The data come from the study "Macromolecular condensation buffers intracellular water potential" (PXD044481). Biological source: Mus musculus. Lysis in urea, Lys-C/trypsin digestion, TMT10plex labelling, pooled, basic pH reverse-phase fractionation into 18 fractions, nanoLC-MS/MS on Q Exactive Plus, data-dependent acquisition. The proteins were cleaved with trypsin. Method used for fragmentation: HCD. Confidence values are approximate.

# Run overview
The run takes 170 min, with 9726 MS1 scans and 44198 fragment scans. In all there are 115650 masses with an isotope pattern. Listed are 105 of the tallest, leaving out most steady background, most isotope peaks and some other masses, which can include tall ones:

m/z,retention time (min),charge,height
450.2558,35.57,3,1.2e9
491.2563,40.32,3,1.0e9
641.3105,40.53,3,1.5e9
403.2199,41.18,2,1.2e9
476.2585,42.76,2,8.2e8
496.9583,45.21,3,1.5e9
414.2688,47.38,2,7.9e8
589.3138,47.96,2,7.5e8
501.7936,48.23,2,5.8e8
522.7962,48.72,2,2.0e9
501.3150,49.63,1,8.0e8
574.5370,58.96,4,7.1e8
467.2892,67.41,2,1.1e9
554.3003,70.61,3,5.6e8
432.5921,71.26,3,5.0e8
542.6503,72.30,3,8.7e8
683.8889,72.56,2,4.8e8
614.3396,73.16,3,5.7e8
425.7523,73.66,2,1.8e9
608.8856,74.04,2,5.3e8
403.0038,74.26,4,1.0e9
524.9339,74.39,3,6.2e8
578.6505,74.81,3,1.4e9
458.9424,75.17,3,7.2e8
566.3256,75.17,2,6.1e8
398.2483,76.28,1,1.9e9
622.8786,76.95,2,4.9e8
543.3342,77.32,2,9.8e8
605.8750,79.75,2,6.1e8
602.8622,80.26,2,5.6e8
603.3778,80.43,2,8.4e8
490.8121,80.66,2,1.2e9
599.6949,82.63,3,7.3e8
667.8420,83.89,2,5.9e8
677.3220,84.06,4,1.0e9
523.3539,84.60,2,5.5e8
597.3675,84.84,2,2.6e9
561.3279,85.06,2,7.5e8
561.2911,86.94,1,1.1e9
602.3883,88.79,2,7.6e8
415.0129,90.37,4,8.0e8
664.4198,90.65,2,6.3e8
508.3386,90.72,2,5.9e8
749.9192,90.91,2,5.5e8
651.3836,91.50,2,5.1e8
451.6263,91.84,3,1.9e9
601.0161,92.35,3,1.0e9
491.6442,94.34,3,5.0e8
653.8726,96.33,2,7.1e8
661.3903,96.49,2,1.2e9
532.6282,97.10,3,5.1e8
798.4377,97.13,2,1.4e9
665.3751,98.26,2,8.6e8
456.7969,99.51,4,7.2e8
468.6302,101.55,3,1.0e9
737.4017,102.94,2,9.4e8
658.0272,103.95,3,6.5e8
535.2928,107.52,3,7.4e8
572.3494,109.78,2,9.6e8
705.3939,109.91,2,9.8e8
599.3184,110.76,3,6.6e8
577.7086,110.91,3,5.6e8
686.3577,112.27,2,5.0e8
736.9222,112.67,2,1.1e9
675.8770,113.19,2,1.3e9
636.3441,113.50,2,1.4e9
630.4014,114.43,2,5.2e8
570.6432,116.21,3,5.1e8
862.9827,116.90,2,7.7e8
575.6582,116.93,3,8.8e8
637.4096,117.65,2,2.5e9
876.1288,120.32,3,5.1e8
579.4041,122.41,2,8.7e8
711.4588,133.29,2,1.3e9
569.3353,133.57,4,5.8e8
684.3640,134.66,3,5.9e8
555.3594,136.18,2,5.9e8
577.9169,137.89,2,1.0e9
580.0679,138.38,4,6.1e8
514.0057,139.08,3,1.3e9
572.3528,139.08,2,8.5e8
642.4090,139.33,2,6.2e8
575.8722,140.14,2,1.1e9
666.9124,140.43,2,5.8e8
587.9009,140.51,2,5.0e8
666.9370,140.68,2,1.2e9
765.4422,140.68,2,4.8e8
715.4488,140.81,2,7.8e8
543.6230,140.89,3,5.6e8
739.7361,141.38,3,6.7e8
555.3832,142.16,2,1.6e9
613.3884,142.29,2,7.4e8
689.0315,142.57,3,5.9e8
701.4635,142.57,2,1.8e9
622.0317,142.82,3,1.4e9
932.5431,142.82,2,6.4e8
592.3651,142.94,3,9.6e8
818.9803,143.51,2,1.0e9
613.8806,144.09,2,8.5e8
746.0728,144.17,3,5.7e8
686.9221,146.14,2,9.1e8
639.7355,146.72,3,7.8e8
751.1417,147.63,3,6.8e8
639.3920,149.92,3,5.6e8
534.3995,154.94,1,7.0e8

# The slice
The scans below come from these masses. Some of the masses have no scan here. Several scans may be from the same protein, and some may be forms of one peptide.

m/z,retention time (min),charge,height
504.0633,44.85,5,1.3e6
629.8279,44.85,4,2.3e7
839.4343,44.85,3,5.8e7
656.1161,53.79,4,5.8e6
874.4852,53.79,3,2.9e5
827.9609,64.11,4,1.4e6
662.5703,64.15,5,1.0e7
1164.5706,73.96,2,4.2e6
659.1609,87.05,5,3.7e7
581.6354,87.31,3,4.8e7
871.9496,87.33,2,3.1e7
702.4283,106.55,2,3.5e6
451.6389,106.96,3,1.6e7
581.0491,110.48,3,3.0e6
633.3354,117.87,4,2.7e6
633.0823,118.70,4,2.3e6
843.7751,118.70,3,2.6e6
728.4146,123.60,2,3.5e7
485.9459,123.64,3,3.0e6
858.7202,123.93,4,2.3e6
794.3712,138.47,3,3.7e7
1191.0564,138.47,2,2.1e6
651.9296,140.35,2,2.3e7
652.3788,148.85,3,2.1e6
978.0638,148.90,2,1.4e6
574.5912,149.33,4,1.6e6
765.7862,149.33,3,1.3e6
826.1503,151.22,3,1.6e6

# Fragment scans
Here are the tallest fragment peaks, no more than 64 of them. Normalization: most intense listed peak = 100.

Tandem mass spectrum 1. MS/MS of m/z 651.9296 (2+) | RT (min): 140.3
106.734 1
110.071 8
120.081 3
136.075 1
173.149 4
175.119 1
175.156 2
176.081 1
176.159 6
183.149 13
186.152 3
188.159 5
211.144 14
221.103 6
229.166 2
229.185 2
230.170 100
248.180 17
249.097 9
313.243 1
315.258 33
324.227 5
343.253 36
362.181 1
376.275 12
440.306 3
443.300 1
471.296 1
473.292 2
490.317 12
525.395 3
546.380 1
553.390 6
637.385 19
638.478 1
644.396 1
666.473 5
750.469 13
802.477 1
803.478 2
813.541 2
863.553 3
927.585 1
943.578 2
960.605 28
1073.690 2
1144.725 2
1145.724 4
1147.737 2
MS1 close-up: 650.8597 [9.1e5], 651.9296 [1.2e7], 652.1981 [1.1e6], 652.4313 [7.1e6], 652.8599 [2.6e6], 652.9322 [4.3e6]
Matched peaks: 376.275 [y1], 490.317 [y2], 637.385 [y3], 750.469 [y4], 863.553 [y5], 960.605 [y6], 343.253 [b1], 440.306 [b2], 553.390 [b3], 666.473 [b4], 813.541 [b5], 927.585 [b6], 473.292 [y2-17], 943.578 [y6-17], 315.258 [a1], 525.395 [a3], 638.478 [a4], 183.149 [internal-PI-28], 211.144 [internal-PI], 324.227 [internal-PII], 471.296 [internal-PIIF], 120.081 [imm(F)], 230.170 [cleaved tag]
Match: [TMT6plex]-LPIIFNK[TMT6plex] (0.99)

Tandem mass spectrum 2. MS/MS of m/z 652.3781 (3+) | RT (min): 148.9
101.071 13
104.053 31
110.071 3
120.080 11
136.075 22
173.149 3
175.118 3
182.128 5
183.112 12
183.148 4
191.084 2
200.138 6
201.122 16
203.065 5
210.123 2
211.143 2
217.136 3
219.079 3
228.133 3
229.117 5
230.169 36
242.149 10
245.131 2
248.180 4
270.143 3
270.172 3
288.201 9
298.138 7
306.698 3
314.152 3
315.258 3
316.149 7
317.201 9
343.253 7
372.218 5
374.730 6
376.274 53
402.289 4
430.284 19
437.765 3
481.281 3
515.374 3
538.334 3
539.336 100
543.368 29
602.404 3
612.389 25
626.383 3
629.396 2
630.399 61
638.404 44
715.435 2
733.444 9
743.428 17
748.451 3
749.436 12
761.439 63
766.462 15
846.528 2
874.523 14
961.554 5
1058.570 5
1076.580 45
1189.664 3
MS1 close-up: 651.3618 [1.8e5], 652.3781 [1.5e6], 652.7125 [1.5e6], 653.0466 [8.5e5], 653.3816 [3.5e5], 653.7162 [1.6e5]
Matched peaks: 376.274 [y1], 539.336 [y2], 270.172 [y2(2+)], 638.404 [y3], 766.462 [y4], 317.201 [b1], 430.284 [b2], 543.368 [b3], 630.399 [b4], 761.439 [b5], 874.523 [b6], 961.554 [b7], 1076.580 [b8], 1189.664 [b9], 748.451 [y4-18], 749.436 [y4-17], 612.389 [b4-18], 743.428 [b5-18], 1058.570 [b8-18], 402.289 [a2], 515.374 [a3], 602.404 [a4], 733.444 [a5], 846.528 [a6], 183.112 [internal-LS-18], 191.084 [internal-SM-28], 200.138 [internal-QV-28], 201.122 [internal-LS], 203.065 [internal-SD], 217.136 [internal-ML-28], 219.079 [internal-SM], 228.133 [internal-QV], 229.117 [internal-DL], 242.149 [internal-LQ], 245.131 [internal-ML], 298.138 [internal-LSD-18], 316.149 [internal-LSD], 101.071 [imm(Q)], 104.053 [imm(M)], 136.075 [imm(Y)], 230.169 [cleaved tag]
Match: [TMT6plex]-SLLSMLSDLQVYK[TMT6plex] (0.99)

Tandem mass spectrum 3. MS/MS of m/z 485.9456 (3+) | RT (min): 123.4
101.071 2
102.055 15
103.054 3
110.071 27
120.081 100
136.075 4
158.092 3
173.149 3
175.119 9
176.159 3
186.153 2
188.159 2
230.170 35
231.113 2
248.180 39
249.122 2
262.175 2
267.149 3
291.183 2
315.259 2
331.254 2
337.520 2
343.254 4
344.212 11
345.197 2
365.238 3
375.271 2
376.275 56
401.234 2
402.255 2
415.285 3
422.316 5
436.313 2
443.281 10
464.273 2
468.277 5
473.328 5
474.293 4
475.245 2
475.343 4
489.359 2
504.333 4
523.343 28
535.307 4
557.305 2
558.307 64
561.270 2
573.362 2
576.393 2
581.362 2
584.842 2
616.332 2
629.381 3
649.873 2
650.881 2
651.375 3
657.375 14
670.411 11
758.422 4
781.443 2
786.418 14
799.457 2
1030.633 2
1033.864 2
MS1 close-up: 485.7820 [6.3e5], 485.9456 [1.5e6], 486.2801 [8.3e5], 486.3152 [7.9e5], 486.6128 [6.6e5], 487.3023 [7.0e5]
Matched peaks: 376.275 [y1], 523.343 [y2], 262.175 [y2(2+)], 670.411 [y3], 799.457 [y4], 344.212 [b1], 443.281 [b2], 558.307 [b3], 657.375 [b4], 786.418 [b5], 781.443 [y4-18], 415.285 [a2], 629.381 [a4], 758.422 [a5], 102.055 [imm(E)], 120.081 [imm(F)], 230.170 [cleaved tag]
Match: [TMT6plex]-NVDVEFFK[TMT6plex] (0.99)

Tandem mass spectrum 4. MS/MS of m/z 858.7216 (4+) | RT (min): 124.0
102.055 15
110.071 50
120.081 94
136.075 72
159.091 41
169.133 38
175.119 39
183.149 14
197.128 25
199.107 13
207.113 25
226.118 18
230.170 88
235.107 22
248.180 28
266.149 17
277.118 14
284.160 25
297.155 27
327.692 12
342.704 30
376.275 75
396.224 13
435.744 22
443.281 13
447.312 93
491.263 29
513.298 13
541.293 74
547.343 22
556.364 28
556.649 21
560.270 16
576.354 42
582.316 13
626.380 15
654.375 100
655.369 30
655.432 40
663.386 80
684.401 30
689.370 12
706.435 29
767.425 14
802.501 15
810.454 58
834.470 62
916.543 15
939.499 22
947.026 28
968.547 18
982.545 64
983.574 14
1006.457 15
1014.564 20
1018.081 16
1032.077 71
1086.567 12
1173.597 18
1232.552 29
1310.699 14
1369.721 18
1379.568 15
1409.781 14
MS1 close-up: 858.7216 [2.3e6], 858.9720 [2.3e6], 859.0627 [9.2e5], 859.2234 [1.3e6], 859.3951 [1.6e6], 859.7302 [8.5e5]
Matched peaks: 376.275 [y1], 447.312 [y2], 576.354 [y3], 663.386 [y4], 810.454 [y5], 939.499 [y6], 1086.567 [y7], 1173.597 [y8], 1369.721 [y10], 541.293 [b3], 654.375 [b4], 327.692 [b4(2+)], 491.263 [b7(2+)], 834.470 [b11(2+)], 556.649 [b11(3+)], 947.026 [b13(2+)], 982.545 [b14(2+)], 655.369 [b14(3+)], 1032.077 [b15(2+)], 582.316 [b9-18(2+)], 513.298 [a3], 626.380 [a4], 169.133 [internal-VP-28], 197.128 [internal-VP], 199.107 [internal-PT], 207.113 [internal-SF-28], 226.118 [internal-PQ], 235.107 [internal-SF], 266.149 [internal-PVS-18], 277.118 [internal-FE], 284.160 [internal-PVS], 297.155 [internal-PQA], 396.224 [internal-PQAV], 560.270 [internal-PVSFE], 102.055 [imm(E)], 110.071 [imm(H)], 120.081 [imm(F)], 230.170 [cleaved tag]
Match: [TMT6plex]-SSHLPTEVTEK[TMT6plex]PQAVPVSFEFSEAK[TMT6plex] (0.99)

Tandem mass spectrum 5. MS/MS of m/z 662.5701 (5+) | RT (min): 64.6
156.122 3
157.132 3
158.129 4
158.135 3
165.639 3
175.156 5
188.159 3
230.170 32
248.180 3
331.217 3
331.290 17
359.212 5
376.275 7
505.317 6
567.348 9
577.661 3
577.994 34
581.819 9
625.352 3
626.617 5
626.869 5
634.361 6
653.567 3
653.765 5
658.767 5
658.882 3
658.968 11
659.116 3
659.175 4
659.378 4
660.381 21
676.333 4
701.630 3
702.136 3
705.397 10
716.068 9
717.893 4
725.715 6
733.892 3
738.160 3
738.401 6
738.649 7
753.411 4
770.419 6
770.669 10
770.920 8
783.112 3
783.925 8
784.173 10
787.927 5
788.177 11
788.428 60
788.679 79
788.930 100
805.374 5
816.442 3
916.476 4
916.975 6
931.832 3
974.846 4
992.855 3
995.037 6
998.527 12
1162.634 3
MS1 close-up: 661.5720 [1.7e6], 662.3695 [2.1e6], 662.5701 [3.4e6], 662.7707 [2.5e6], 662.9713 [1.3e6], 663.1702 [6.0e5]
Matched peaks: 376.275 [y1], 505.317 [y2], 634.361 [y3], 705.397 [y4], 567.348 [y6(2+)], 660.381 [y8(2+)], 717.893 [y9(2+)], 753.411 [y10(2+)], 788.930 [y11(2+)], 716.068 [y14(3+)], 359.212 [b1], 676.333 [b4], 805.374 [b5], 1162.634 [b6], 581.819 [b6(2+)], 577.994 [b9(3+)], 625.352 [b11(3+)], 995.037 [b12(2+)], 725.715 [b14(3+)], 331.217 [a1], 658.767 [parent-18(5+)], 658.968 [parent-17(5+)], 230.170 [cleaved tag]
Match: [TMT6plex]-ESTEEK[TMT6plex]PK[TMT6plex]DAADGEAK[TMT6plex]AEEK[TMT6plex] as its M+1 isotope (0.99)

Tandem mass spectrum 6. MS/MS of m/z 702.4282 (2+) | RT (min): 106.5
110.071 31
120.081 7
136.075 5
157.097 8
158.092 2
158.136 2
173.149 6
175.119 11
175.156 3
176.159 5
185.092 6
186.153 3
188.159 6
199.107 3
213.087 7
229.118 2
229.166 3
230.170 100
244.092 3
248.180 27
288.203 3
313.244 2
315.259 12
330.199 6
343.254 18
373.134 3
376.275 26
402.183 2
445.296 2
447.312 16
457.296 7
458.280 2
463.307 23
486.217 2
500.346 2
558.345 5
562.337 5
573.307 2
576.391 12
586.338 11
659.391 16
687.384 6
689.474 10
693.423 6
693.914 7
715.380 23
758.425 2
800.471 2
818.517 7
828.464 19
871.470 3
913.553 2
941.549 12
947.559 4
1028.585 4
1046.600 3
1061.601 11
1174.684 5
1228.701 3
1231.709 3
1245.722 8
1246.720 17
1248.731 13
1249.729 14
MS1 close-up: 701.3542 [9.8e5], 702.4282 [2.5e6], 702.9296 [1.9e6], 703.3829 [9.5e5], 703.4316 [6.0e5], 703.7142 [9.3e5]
Matched peaks: 376.275 [y1], 463.307 [y2], 576.391 [y3], 689.474 [y4], 818.517 [y5], 947.559 [y6], 1061.601 [y7], 343.254 [b1], 457.296 [b2], 586.338 [b3], 715.380 [b4], 828.464 [b5], 941.549 [b6], 1028.585 [b7], 445.296 [y2-18], 315.259 [a1], 558.345 [a3], 687.384 [a4], 800.471 [a5], 913.553 [a6], 693.423 [parent-18(2+)], 693.914 [parent-17(2+)], 373.134 [internal-NEE], 486.217 [internal-NEEL], 230.170 [cleaved tag]
Match: [TMT6plex]-LNEELLSK[TMT6plex] (0.99)

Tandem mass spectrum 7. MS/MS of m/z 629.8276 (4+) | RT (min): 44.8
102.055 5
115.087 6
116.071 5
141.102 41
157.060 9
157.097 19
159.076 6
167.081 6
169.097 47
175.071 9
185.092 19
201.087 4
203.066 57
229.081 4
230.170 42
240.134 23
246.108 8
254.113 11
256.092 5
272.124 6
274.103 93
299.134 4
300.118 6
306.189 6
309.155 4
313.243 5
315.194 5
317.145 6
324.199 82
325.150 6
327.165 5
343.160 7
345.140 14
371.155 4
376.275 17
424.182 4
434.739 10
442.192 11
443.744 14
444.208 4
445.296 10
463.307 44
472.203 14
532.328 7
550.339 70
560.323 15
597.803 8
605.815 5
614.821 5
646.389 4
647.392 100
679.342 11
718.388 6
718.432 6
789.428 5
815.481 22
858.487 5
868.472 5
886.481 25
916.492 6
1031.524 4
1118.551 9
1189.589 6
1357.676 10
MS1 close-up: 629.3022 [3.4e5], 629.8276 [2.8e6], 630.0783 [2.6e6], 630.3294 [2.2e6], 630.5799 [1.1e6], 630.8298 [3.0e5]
Matched peaks: 376.275 [y1], 463.307 [y2], 550.339 [y3], 647.392 [y4], 324.199 [y4(2+)], 718.432 [y5], 815.481 [y6], 203.066 [b2], 274.103 [b3], 345.140 [b4], 442.192 [b5], 445.296 [y2-18], 532.328 [y3-18], 315.194 [y4-18(2+)], 256.092 [b3-18], 424.182 [b5-18], 175.071 [a2], 246.108 [a3], 317.145 [a4], 141.102 [internal-AP-28], 157.097 [internal-PS-28], 159.076 [internal-AS], 167.081 [internal-PS-18], 169.097 [internal-AP], 185.092 [internal-PS], 201.087 [internal-AE], 240.134 [internal-AAP], 254.113 [internal-PSS-18], 272.124 [internal-PSS], 327.165 [internal-PAAS], 343.160 [internal-PSSA], 472.203 [internal-PSSAE], 560.323 [internal-DSK[TMT6plex]], 102.055 [imm(E)], 230.170 [cleaved tag]
Match: SDAAPAASDSK[TMT6plex]PSSAEPAPSSK[TMT6plex] (0.90)

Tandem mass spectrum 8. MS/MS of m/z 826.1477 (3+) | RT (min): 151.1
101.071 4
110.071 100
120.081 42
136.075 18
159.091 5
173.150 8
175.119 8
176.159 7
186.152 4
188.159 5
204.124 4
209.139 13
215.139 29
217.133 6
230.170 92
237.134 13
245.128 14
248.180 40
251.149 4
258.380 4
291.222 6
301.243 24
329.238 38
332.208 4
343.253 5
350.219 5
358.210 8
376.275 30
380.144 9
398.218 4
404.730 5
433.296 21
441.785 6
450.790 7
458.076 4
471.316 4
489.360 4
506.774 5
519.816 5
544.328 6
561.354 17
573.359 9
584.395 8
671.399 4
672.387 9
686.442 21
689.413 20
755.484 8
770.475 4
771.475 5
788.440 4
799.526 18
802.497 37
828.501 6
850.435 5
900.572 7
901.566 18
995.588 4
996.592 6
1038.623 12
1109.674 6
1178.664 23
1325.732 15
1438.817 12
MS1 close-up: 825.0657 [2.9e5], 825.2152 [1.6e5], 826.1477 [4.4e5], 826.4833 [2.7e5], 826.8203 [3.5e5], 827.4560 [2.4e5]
Matched peaks: 376.275 [y1], 433.296 [y2], 561.354 [y3], 689.413 [y4], 802.497 [y5], 901.566 [y6], 1038.623 [y7], 519.816 [y7(2+)], 329.238 [b1], 573.359 [b3], 686.442 [b4], 799.526 [b5], 900.572 [b6], 1178.664 [b8], 1325.732 [b9], 1438.817 [b10], 788.440 [b11(2+)], 544.328 [y3-17], 671.399 [y4-18], 672.387 [y4-17], 301.243 [a1], 209.139 [internal-HV-28], 215.139 [internal-LT], 217.133 [internal-PF-28], 237.134 [internal-HV], 245.128 [internal-PF], 251.149 [internal-IH], 350.219 [internal-IHV], 358.210 [internal-PFI], 380.144 [internal-TYD], 398.218 [internal-FIH], 101.071 [imm(Q)], 110.071 [imm(H)], 120.081 [imm(F)], 136.075 [imm(Y)], 230.170 [cleaved tag]
Match: [TMT6plex]-VPFILTYDFIHVIQQGK[TMT6plex] (0.99)

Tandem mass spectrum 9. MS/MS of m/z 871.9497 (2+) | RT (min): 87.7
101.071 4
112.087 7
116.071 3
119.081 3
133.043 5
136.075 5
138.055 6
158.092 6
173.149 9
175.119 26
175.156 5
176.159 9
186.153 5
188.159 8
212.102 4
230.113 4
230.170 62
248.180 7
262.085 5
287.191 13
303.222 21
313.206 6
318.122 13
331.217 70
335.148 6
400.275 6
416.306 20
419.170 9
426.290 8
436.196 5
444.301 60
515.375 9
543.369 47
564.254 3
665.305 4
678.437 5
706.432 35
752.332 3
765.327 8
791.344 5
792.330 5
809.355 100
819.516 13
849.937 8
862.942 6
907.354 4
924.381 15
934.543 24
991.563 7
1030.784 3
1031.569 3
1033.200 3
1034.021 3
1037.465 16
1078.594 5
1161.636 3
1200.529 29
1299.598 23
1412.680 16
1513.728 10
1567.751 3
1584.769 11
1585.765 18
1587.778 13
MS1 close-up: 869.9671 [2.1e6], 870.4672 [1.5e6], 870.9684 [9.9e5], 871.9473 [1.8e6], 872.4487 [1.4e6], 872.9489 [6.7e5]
Matched peaks: 175.119 [y1], 335.148 [y2], 436.196 [y3], 564.254 [y4], 665.305 [y5], 752.332 [y6], 809.355 [y7], 924.381 [y8], 1037.465 [y9], 1200.529 [y10], 1299.598 [y11], 1412.680 [y12], 331.217 [b1], 444.301 [b2], 543.369 [b3], 706.432 [b4], 819.516 [b5], 934.543 [b6], 991.563 [b7], 1078.594 [b8], 158.092 [y1-17], 318.122 [y2-17], 419.170 [y3-17], 791.344 [y7-18], 792.330 [y7-17], 907.354 [y8-17], 426.290 [b2-18], 1161.636 [b9-18], 303.222 [a1], 416.306 [a2], 515.375 [a3], 678.437 [a4], 862.942 [parent-18(2+)], 212.102 [internal-TQ-18], 230.113 [internal-TQ], 262.085 [internal-TC[Carbamidomethyl]], 101.071 [imm(Q)], 112.087 [imm(R-17)], 133.043 [imm(C(cam))], 136.075 [imm(Y)], 230.170 [cleaved tag]
Match: [TMT6plex]-TIVYLDGSTQTC[Carbamidomethyl]R (0.99)

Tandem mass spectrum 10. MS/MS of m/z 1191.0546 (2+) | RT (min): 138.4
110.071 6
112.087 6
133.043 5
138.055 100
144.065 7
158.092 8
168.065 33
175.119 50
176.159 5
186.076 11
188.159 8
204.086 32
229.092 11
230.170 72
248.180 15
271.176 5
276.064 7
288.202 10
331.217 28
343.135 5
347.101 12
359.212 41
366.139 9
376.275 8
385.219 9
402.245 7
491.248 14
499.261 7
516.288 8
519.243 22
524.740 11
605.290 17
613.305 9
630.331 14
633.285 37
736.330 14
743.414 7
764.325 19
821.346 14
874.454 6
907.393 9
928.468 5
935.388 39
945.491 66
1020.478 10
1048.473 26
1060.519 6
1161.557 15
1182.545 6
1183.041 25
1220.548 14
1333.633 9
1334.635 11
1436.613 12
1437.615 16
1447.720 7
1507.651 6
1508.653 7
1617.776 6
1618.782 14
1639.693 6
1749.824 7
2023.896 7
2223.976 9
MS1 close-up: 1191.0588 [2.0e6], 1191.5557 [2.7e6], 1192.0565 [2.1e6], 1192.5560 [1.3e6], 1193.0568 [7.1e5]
Matched peaks: 175.119 [y1], 288.202 [y2], 402.245 [y3], 516.288 [y4], 630.331 [y5], 743.414 [y6], 874.454 [y7], 945.491 [y8], 1060.519 [y9], 1220.548 [y10], 1333.633 [y11], 1617.776 [y14], 359.212 [b1], 519.243 [b2], 633.285 [b3], 764.325 [b4], 821.346 [b5], 935.388 [b6], 1048.473 [b7], 1161.557 [b8], 1436.613 [b10], 1507.651 [b11], 158.092 [y1-17], 271.176 [y2-17], 385.219 [y3-17], 499.261 [y4-17], 613.305 [y5-17], 928.468 [y8-17], 331.217 [a1], 491.248 [a2], 605.290 [a3], 736.330 [a4], 907.393 [a6], 1020.478 [a7], 1182.545 [parent-17(2+)], 229.092 [internal-NN], 276.064 [internal-C[Carbamidomethyl]D], 343.135 [internal-NNN], 347.101 [internal-C[Carbamidomethyl]DA], 112.087 [imm(R-17)], 133.043 [imm(C(cam))], 230.170 [cleaved tag], 1334.635 [y11 M+1], 1437.615 [b10 M+1], 1508.653 [b11 M+1]
Match: [TMT6plex]-EC[Carbamidomethyl]NMGNLIC[Carbamidomethyl]DAMINNNLR (0.99)

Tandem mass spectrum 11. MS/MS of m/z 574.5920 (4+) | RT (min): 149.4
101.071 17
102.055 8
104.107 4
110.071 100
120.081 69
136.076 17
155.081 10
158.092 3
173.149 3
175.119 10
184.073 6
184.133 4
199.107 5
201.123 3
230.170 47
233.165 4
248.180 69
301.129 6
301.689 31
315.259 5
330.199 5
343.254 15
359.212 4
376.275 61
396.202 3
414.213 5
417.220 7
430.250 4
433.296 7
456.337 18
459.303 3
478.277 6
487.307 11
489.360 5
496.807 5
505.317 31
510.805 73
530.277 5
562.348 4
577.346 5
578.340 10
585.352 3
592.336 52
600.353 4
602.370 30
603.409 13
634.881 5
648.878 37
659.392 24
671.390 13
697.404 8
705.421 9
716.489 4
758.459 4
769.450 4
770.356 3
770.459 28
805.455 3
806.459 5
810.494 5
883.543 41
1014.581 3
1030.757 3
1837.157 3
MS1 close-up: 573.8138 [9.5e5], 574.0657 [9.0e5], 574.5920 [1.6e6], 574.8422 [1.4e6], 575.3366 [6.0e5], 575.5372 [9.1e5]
Matched peaks: 376.275 [y1], 505.317 [y2], 602.370 [y3], 301.689 [y3(2+)], 659.392 [y4], 330.199 [y4(2+)], 758.459 [y5], 359.212 [b1], 430.250 [b2], 600.353 [b4], 671.390 [b5], 770.459 [b6], 883.543 [b7], 510.805 [b8(2+)], 592.336 [b9(2+)], 648.878 [b10(2+)], 705.421 [b11(2+)], 769.450 [b12(2+)], 487.307 [y2-18], 155.081 [internal-GP], 301.129 [internal-HY], 414.213 [internal-IHY], 101.071 [imm(Q)], 102.055 [imm(E)], 110.071 [imm(H)], 136.076 [imm(Y)], 230.170 [cleaved tag]
Match: [TMT6plex]-EAIGAVIHYLLQVGPEK[TMT6plex] (0.99)

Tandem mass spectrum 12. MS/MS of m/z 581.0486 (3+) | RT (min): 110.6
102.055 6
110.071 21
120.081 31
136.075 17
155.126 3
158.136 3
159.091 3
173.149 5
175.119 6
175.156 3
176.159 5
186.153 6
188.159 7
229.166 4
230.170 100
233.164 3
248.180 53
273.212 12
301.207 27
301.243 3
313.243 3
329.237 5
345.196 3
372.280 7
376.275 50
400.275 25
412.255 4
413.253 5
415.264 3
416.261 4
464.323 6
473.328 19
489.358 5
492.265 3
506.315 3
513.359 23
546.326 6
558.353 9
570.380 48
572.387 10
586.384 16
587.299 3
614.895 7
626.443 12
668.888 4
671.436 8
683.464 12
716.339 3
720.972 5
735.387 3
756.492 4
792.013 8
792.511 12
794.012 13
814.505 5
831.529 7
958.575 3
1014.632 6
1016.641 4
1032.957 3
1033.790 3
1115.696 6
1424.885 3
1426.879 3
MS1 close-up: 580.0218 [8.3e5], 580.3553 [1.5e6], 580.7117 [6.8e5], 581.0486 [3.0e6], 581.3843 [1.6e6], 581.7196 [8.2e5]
Matched peaks: 376.275 [y1], 473.328 [y2], 570.380 [y3], 464.323 [y4(2+)], 1115.696 [y6], 558.353 [y6(2+)], 614.895 [y7(2+)], 671.436 [y8(2+)], 720.972 [y9(2+)], 301.207 [b1], 400.275 [b2], 513.359 [b3], 626.443 [b4], 683.464 [b5], 814.505 [b6], 586.384 [b7(2+)], 273.212 [a1], 372.280 [a2], 546.326 [internal-GMK[TMT6plex]], 230.170 [cleaved tag]
Match: [TMT6plex]-AVLIGMK[TMT6plex]PPK[TMT6plex] (0.99)

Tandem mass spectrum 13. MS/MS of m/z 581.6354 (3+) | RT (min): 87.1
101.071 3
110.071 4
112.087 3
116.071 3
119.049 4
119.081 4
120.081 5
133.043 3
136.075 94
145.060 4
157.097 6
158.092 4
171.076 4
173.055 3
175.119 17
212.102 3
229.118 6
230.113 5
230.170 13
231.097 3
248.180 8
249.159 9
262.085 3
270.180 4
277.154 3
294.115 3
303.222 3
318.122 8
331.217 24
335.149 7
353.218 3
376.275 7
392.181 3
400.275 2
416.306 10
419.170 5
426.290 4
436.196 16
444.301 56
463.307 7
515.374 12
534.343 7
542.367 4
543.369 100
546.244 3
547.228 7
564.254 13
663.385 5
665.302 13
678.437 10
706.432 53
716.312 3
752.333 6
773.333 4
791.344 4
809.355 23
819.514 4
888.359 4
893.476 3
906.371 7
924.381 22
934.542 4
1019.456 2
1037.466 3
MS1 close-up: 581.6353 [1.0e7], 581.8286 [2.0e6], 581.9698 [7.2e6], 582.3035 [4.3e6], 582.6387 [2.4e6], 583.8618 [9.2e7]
The same neutral mass as scan 9, in a different charge state. Recurring here: that scan's y2, y3, y4, y5, y6, y7, y8 and y9.
Matched peaks: 175.119 [y1], 335.149 [y2], 436.196 [y3], 564.254 [y4], 665.302 [y5], 752.333 [y6], 809.355 [y7], 924.381 [y8], 1037.466 [y9], 331.217 [b1], 444.301 [b2], 543.369 [b3], 706.432 [b4], 819.514 [b5], 934.542 [b6], 158.092 [y1-17], 318.122 [y2-17], 419.170 [y3-17], 546.244 [y4-18], 547.228 [y4-17], 791.344 [y7-18], 906.371 [y8-18], 1019.456 [y9-18], 426.290 [b2-18], 303.222 [a1], 416.306 [a2], 515.374 [a3], 678.437 [a4], 145.060 [internal-GS], 173.055 [internal-DG], 212.102 [internal-TQ-18], 229.118 [internal-LD], 230.113 [internal-TQ], 249.159 [internal-YL-28], 262.085 [internal-TC[Carbamidomethyl]], 277.154 [internal-YL], 392.181 [internal-YLD], 101.071 [imm(Q)], 112.087 [imm(R-17)], 133.043 [imm(C(cam))], 136.075 [imm(Y)], 230.170 [cleaved tag]
Match: [TMT6plex]-TIVYLDGSTQTC[Carbamidomethyl]R (0.99)

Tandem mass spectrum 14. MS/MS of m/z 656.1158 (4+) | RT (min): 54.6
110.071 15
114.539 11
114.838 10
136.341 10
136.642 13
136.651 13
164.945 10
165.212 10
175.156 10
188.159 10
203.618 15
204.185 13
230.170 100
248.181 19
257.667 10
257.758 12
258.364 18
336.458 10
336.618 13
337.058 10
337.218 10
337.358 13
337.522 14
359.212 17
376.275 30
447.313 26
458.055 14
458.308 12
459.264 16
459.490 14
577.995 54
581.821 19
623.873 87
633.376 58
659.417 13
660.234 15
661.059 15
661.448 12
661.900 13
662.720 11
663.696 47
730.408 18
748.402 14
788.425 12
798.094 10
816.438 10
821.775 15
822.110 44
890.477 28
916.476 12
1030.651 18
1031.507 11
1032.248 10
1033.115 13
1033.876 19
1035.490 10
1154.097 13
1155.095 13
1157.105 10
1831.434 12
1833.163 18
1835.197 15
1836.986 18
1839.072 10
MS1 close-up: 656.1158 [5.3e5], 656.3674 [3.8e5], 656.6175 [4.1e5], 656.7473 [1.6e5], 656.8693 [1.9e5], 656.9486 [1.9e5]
Matched peaks: 376.275 [y1], 447.313 [y2], 633.376 [y4], 748.402 [y5], 890.477 [y7], 730.408 [y10(2+)], 359.212 [b1], 581.821 [b6(2+)], 577.995 [b9(3+)], 663.696 [b12(3+)], 230.170 [cleaved tag]
Match: [TMT6plex]-ESTEEK[TMT6plex]PK[TMT6plex]DAADGEAK[TMT6plex] (0.90)

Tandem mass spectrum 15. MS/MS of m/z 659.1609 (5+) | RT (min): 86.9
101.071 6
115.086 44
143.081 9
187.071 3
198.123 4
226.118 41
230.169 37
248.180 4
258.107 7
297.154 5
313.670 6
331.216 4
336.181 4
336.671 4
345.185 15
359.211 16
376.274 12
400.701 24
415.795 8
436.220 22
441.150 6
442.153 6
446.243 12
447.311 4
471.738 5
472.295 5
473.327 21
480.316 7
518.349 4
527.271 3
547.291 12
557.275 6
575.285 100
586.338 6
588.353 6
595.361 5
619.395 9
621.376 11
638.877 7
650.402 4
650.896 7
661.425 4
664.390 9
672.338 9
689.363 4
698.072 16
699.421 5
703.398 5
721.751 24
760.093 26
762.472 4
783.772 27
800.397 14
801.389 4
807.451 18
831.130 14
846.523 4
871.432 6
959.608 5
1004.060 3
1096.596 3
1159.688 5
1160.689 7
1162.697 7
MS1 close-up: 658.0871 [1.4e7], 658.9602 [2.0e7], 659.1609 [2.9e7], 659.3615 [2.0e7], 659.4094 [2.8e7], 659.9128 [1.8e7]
Matched peaks: 376.274 [y1], 473.327 [y2], 415.795 [y3(2+)], 480.316 [y4(2+)], 595.361 [y6(2+)], 638.877 [y7(2+)], 703.398 [y8(2+)], 588.353 [y9(3+)], 621.376 [y10(3+)], 664.390 [y11(3+)], 698.072 [y12(3+)], 721.751 [y13(3+)], 760.093 [y14(3+)], 783.772 [y15(3+)], 807.451 [y16(3+)], 831.130 [y17(3+)], 359.211 [b1], 446.243 [b2], 575.285 [b3], 672.338 [b4], 800.397 [b5], 871.432 [b6], 557.275 [b3-18], 331.216 [a1], 547.291 [a3], 115.086 [internal-AA-28], 143.081 [internal-AA], 187.071 [internal-AD], 198.123 [internal-PQ-28], 226.118 [internal-PQ], 258.107 [internal-AAD], 297.154 [internal-PQA], 101.071 [imm(Q)], 230.169 [cleaved tag]
Match: [TMT6plex]-ESEPQAAADATEVK[TMT6plex]ESTEEK[TMT6plex]PK[TMT6plex] as its M+1 isotope (0.99)

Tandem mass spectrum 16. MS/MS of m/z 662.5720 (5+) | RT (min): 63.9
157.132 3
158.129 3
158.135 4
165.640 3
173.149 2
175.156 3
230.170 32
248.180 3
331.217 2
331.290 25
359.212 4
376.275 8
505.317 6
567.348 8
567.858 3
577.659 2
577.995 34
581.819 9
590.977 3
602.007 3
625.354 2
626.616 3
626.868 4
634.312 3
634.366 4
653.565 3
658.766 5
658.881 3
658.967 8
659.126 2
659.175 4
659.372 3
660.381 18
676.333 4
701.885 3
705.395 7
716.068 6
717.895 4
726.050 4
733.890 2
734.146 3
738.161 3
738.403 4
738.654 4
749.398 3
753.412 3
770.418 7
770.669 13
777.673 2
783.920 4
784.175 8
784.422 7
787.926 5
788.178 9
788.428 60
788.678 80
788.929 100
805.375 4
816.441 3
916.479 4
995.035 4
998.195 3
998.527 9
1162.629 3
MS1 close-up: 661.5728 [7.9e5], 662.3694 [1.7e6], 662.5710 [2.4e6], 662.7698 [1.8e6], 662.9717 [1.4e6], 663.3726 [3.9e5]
Matched peaks: 376.275 [y1], 505.317 [y2], 705.395 [y4], 567.348 [y6(2+)], 660.381 [y8(2+)], 717.895 [y9(2+)], 753.412 [y10(2+)], 788.929 [y11(2+)], 716.068 [y14(3+)], 359.212 [b1], 676.333 [b4], 805.375 [b5], 1162.629 [b6], 581.819 [b6(2+)], 577.995 [b9(3+)], 625.354 [b11(3+)], 995.035 [b12(2+)], 749.398 [b15(3+)], 331.217 [a1], 658.766 [parent-18(5+)], 658.967 [parent-17(5+)], 230.170 [cleaved tag]
Match: [TMT6plex]-ESTEEK[TMT6plex]PK[TMT6plex]DAADGEAK[TMT6plex]AEEK[TMT6plex] as its M+1 isotope (0.99)

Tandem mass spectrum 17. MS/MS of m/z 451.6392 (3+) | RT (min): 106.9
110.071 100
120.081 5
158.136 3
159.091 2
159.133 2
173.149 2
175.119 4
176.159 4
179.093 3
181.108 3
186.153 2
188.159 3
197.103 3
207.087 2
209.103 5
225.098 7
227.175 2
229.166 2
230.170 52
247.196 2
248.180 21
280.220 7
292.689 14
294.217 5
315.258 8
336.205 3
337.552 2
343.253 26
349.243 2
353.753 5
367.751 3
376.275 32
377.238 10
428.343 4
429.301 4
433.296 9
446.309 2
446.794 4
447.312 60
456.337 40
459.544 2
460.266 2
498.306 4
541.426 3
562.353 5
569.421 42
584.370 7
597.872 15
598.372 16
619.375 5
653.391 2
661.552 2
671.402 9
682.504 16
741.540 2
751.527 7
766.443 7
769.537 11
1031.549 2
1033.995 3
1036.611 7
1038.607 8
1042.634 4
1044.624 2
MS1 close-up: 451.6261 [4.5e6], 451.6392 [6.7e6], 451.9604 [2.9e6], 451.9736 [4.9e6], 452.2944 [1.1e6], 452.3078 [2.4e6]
Matched peaks: 376.275 [y1], 447.312 [y2], 584.370 [y3], 292.689 [y3(2+)], 671.402 [y4], 336.205 [y4(2+)], 343.253 [b1], 456.337 [b2], 569.421 [b3], 682.504 [b4], 769.537 [b5], 429.301 [y2-18], 653.391 [y4-18], 751.527 [b5-18], 315.258 [a1], 428.343 [a2], 541.426 [a3], 741.540 [a5], 181.108 [internal-HA-28], 197.103 [internal-SH-28], 207.087 [internal-SH-18], 209.103 [internal-HA], 225.098 [internal-SH], 227.175 [internal-IL], 110.071 [imm(H)], 230.170 [cleaved tag]
Match: [TMT6plex]-IILLSHAK[TMT6plex] (0.99)

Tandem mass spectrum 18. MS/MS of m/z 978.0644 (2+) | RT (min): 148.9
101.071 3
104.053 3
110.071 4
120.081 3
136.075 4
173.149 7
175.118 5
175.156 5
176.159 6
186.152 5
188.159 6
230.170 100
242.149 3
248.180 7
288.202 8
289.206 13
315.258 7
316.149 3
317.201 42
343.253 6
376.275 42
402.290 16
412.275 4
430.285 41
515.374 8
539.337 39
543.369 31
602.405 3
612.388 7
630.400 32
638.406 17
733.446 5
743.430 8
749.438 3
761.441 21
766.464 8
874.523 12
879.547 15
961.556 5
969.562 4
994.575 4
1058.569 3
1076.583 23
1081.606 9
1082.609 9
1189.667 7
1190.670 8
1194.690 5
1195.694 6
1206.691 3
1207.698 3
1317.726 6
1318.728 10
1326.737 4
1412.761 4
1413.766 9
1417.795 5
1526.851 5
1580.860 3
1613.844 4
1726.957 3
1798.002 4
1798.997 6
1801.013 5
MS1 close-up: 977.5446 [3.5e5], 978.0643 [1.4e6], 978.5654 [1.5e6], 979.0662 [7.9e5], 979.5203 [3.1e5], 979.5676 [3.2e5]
The same neutral mass as scan 2, in a different charge state and at about the same time. Shared peaks include scan 2's b6, b7, b8, b9, y1, y2, y3 and y4.
Matched peaks: 376.275 [y1], 539.337 [y2], 638.406 [y3], 766.464 [y4], 879.547 [y5], 994.575 [y6], 1081.606 [y7], 1194.690 [y8], 1412.761 [y10], 317.201 [b1], 430.285 [b2], 543.369 [b3], 630.400 [b4], 761.441 [b5], 874.523 [b6], 961.556 [b7], 1076.583 [b8], 1189.667 [b9], 1317.726 [b10], 749.438 [y4-17], 412.275 [b2-18], 612.388 [b4-18], 743.430 [b5-18], 1058.569 [b8-18], 289.206 [a1], 402.290 [a2], 515.374 [a3], 602.405 [a4], 733.446 [a5], 242.149 [internal-LQ], 316.149 [internal-LSD], 101.071 [imm(Q)], 104.053 [imm(M)], 136.075 [imm(Y)], 230.170 [cleaved tag], 1082.609 [y7 M+1], 1190.670 [b9 M+1], 1195.694 [y8 M+1]
Match: [TMT6plex]-SLLSMLSDLQVYK[TMT6plex] (0.99)

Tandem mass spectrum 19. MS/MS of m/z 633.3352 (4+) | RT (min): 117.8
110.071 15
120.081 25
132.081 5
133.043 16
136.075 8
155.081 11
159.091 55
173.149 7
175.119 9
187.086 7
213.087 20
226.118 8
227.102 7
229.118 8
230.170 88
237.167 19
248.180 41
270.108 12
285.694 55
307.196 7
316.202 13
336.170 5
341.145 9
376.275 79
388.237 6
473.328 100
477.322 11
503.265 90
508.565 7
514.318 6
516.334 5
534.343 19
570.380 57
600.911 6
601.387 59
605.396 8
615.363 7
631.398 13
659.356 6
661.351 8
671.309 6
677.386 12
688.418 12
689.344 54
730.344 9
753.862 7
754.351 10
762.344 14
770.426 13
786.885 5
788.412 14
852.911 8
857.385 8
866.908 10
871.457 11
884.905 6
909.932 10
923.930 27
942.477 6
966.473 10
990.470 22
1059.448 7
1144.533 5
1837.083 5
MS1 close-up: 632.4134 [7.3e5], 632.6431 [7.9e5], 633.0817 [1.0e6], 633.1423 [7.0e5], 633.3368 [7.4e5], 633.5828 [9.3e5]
Matched peaks: 376.275 [y1], 473.328 [y2], 237.167 [y2(2+)], 570.380 [y3], 285.694 [y3(2+)], 677.386 [y10(2+)], 770.426 [y11(2+)], 871.457 [y13(2+)], 388.237 [b2], 503.265 [b3], 689.344 [b4], 788.412 [b5], 990.470 [b7], 753.862 [b11(2+)], 866.908 [b13(2+)], 923.930 [b14(2+)], 661.351 [a4], 227.102 [internal-PE], 341.145 [internal-PEN], 159.091 [imm(W)], 230.170 [cleaved tag]
Match: [TMT6plex]-SADWVSDWSSRPENIPPK[TMT6plex] as its M+1 isotope (0.99)

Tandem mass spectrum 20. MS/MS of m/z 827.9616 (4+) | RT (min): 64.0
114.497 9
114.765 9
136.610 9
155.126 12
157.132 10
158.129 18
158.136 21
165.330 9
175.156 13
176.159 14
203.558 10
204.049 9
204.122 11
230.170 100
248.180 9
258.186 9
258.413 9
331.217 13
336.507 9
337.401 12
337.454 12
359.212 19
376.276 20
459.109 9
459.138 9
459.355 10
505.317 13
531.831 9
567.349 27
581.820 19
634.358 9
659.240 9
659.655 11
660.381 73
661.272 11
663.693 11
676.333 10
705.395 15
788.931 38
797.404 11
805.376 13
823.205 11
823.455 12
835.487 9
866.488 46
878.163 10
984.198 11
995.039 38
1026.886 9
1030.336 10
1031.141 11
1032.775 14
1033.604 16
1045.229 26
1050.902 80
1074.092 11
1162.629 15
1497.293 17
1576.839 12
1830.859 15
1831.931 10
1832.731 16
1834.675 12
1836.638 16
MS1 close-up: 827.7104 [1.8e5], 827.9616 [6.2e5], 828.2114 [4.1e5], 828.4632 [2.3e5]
Matched peaks: 376.276 [y1], 505.317 [y2], 634.358 [y3], 705.395 [y4], 531.831 [y5(2+)], 567.349 [y6(2+)], 660.381 [y8(2+)], 788.931 [y11(2+)], 878.163 [y16(3+)], 359.212 [b1], 676.333 [b4], 805.376 [b5], 1162.629 [b6], 581.820 [b6(2+)], 866.488 [b9(2+)], 995.039 [b12(2+)], 663.693 [b12(3+)], 331.217 [a1], 823.205 [parent-18(4+)], 823.455 [parent-17(4+)], 230.170 [cleaved tag]
Match: [TMT6plex]-ESTEEK[TMT6plex]PK[TMT6plex]DAADGEAK[TMT6plex]AEEK[TMT6plex] as its M+1 isotope (0.99)

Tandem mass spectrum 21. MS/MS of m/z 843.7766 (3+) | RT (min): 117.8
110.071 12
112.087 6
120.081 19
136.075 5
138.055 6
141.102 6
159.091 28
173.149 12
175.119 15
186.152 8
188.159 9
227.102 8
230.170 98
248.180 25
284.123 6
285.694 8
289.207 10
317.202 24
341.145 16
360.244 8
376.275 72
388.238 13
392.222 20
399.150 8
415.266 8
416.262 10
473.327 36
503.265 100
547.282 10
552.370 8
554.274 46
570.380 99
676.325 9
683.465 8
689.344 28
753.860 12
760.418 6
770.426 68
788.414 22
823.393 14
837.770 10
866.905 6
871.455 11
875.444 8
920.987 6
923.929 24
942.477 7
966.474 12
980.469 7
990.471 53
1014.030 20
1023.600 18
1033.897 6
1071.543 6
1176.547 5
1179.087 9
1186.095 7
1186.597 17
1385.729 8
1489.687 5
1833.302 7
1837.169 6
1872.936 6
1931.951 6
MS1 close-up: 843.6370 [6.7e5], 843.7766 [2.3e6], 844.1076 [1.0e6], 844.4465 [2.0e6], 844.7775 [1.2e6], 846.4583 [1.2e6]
Matched peaks: 376.275 [y1], 473.327 [y2], 570.380 [y3], 285.694 [y3(2+)], 683.465 [y4], 1023.600 [y7], 770.426 [y11(2+)], 871.455 [y13(2+)], 920.987 [y14(2+)], 1014.030 [y15(2+)], 1071.543 [y16(2+)], 317.202 [b1], 388.238 [b2], 503.265 [b3], 689.344 [b4], 788.414 [b5], 875.444 [b6], 990.471 [b7], 1176.547 [b8], 753.860 [b11(2+)], 866.905 [b13(2+)], 923.929 [b14(2+)], 980.469 [b15(2+)], 552.370 [y3-18], 1489.687 [b11-17], 289.207 [a1], 360.244 [a2], 760.418 [a5], 837.770 [parent-18(3+)], 227.102 [internal-PE], 341.145 [internal-PEN], 112.087 [imm(R-17)], 159.091 [imm(W)], 230.170 [cleaved tag]
Match: [TMT6plex]-SADWVSDWSSRPENIPPK[TMT6plex] (0.99)

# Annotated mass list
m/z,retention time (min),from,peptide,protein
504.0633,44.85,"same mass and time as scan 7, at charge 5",SDAAPAASDSK[TMT6plex]PSSAEPAPSSK[TMT6plex],Basp1
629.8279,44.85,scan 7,SDAAPAASDSK[TMT6plex]PSSAEPAPSSK[TMT6plex],Basp1
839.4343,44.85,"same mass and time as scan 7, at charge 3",SDAAPAASDSK[TMT6plex]PSSAEPAPSSK[TMT6plex],Basp1
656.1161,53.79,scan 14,[TMT6plex]-ESTEEK[TMT6plex]PK[TMT6plex]DAADGEAK[TMT6plex],Basp1
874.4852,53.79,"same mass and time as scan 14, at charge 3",[TMT6plex]-ESTEEK[TMT6plex]PK[TMT6plex]DAADGEAK[TMT6plex],Basp1
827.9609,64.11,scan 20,[TMT6plex]-ESTEEK[TMT6plex]PK[TMT6plex]DAADGEAK[TMT6plex]AEEK[TMT6plex] as its M+1 isotope,Basp1
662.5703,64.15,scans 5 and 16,[TMT6plex]-ESTEEK[TMT6plex]PK[TMT6plex]DAADGEAK[TMT6plex]AEEK[TMT6plex] as its M+1 isotope,Basp1
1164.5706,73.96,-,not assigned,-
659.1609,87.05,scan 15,[TMT6plex]-ESEPQAAADATEVK[TMT6plex]ESTEEK[TMT6plex]PK[TMT6plex] as its M+1 isotope,Basp1
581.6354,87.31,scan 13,[TMT6plex]-TIVYLDGSTQTC[Carbamidomethyl]R,Nt5e
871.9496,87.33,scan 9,[TMT6plex]-TIVYLDGSTQTC[Carbamidomethyl]R,Nt5e
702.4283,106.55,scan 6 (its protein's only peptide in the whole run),[TMT6plex]-LNEELLSK[TMT6plex],Efcab14 (rests on one peptide)
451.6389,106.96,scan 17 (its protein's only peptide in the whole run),[TMT6plex]-IILLSHAK[TMT6plex],Adamts2 (rests on one peptide)
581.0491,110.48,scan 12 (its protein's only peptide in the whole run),[TMT6plex]-AVLIGMK[TMT6plex]PPK[TMT6plex],Larp6 (rests on one peptide)
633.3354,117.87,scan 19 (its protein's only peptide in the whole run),[TMT6plex]-SADWVSDWSSRPENIPPK[TMT6plex] as its M+1 isotope,Bnip3l (rests on one peptide)
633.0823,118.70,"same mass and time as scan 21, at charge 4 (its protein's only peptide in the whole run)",[TMT6plex]-SADWVSDWSSRPENIPPK[TMT6plex],Bnip3l (rests on one peptide)
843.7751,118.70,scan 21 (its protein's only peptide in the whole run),[TMT6plex]-SADWVSDWSSRPENIPPK[TMT6plex],Bnip3l (rests on one peptide)
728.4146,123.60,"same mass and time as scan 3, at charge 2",[TMT6plex]-NVDVEFFK[TMT6plex],Map1b
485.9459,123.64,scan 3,[TMT6plex]-NVDVEFFK[TMT6plex],Map1b
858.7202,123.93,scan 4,[TMT6plex]-SSHLPTEVTEK[TMT6plex]PQAVPVSFEFSEAK[TMT6plex],Map1b
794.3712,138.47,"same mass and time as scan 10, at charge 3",[TMT6plex]-EC[Carbamidomethyl]NMGNLIC[Carbamidomethyl]DAMINNNLR,Nt5e
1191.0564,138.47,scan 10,[TMT6plex]-EC[Carbamidomethyl]NMGNLIC[Carbamidomethyl]DAMINNNLR,Nt5e
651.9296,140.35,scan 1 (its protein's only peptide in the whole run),[TMT6plex]-LPIIFNK[TMT6plex],C1qtnf7 (rests on one peptide)
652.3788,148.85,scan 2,[TMT6plex]-SLLSMLSDLQVYK[TMT6plex],Cul4a
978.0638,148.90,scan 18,[TMT6plex]-SLLSMLSDLQVYK[TMT6plex],Cul4a
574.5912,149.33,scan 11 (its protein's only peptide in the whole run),[TMT6plex]-EAIGAVIHYLLQVGPEK[TMT6plex],Ncdn (rests on one peptide)
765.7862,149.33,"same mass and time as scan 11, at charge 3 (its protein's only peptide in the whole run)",[TMT6plex]-EAIGAVIHYLLQVGPEK[TMT6plex],Ncdn (rests on one peptide)
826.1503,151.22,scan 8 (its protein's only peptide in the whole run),[TMT6plex]-VPFILTYDFIHVIQQGK[TMT6plex],Pik3cb (rests on one peptide)

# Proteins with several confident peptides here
- Scans 3 and 4: 2 peptides of Microtubule-associated protein 1B (Map1b, P14873). These scans cover residues 1340-1364 and 2367-2374 of its 2464 residues.
- Scans 5, 7, 14, 15, 16 and 20: 4 peptides of Brain acid soluble protein 1 (Basp1, Q91XV3). These scans cover residues 39-72 and 160-181 of its 226 residues.
- Scans 9, 10 and 13: 2 peptides of 5'-nucleotidase (Nt5e, Q61503). These scans cover residues 344-356 and 359-376 of its 576 residues.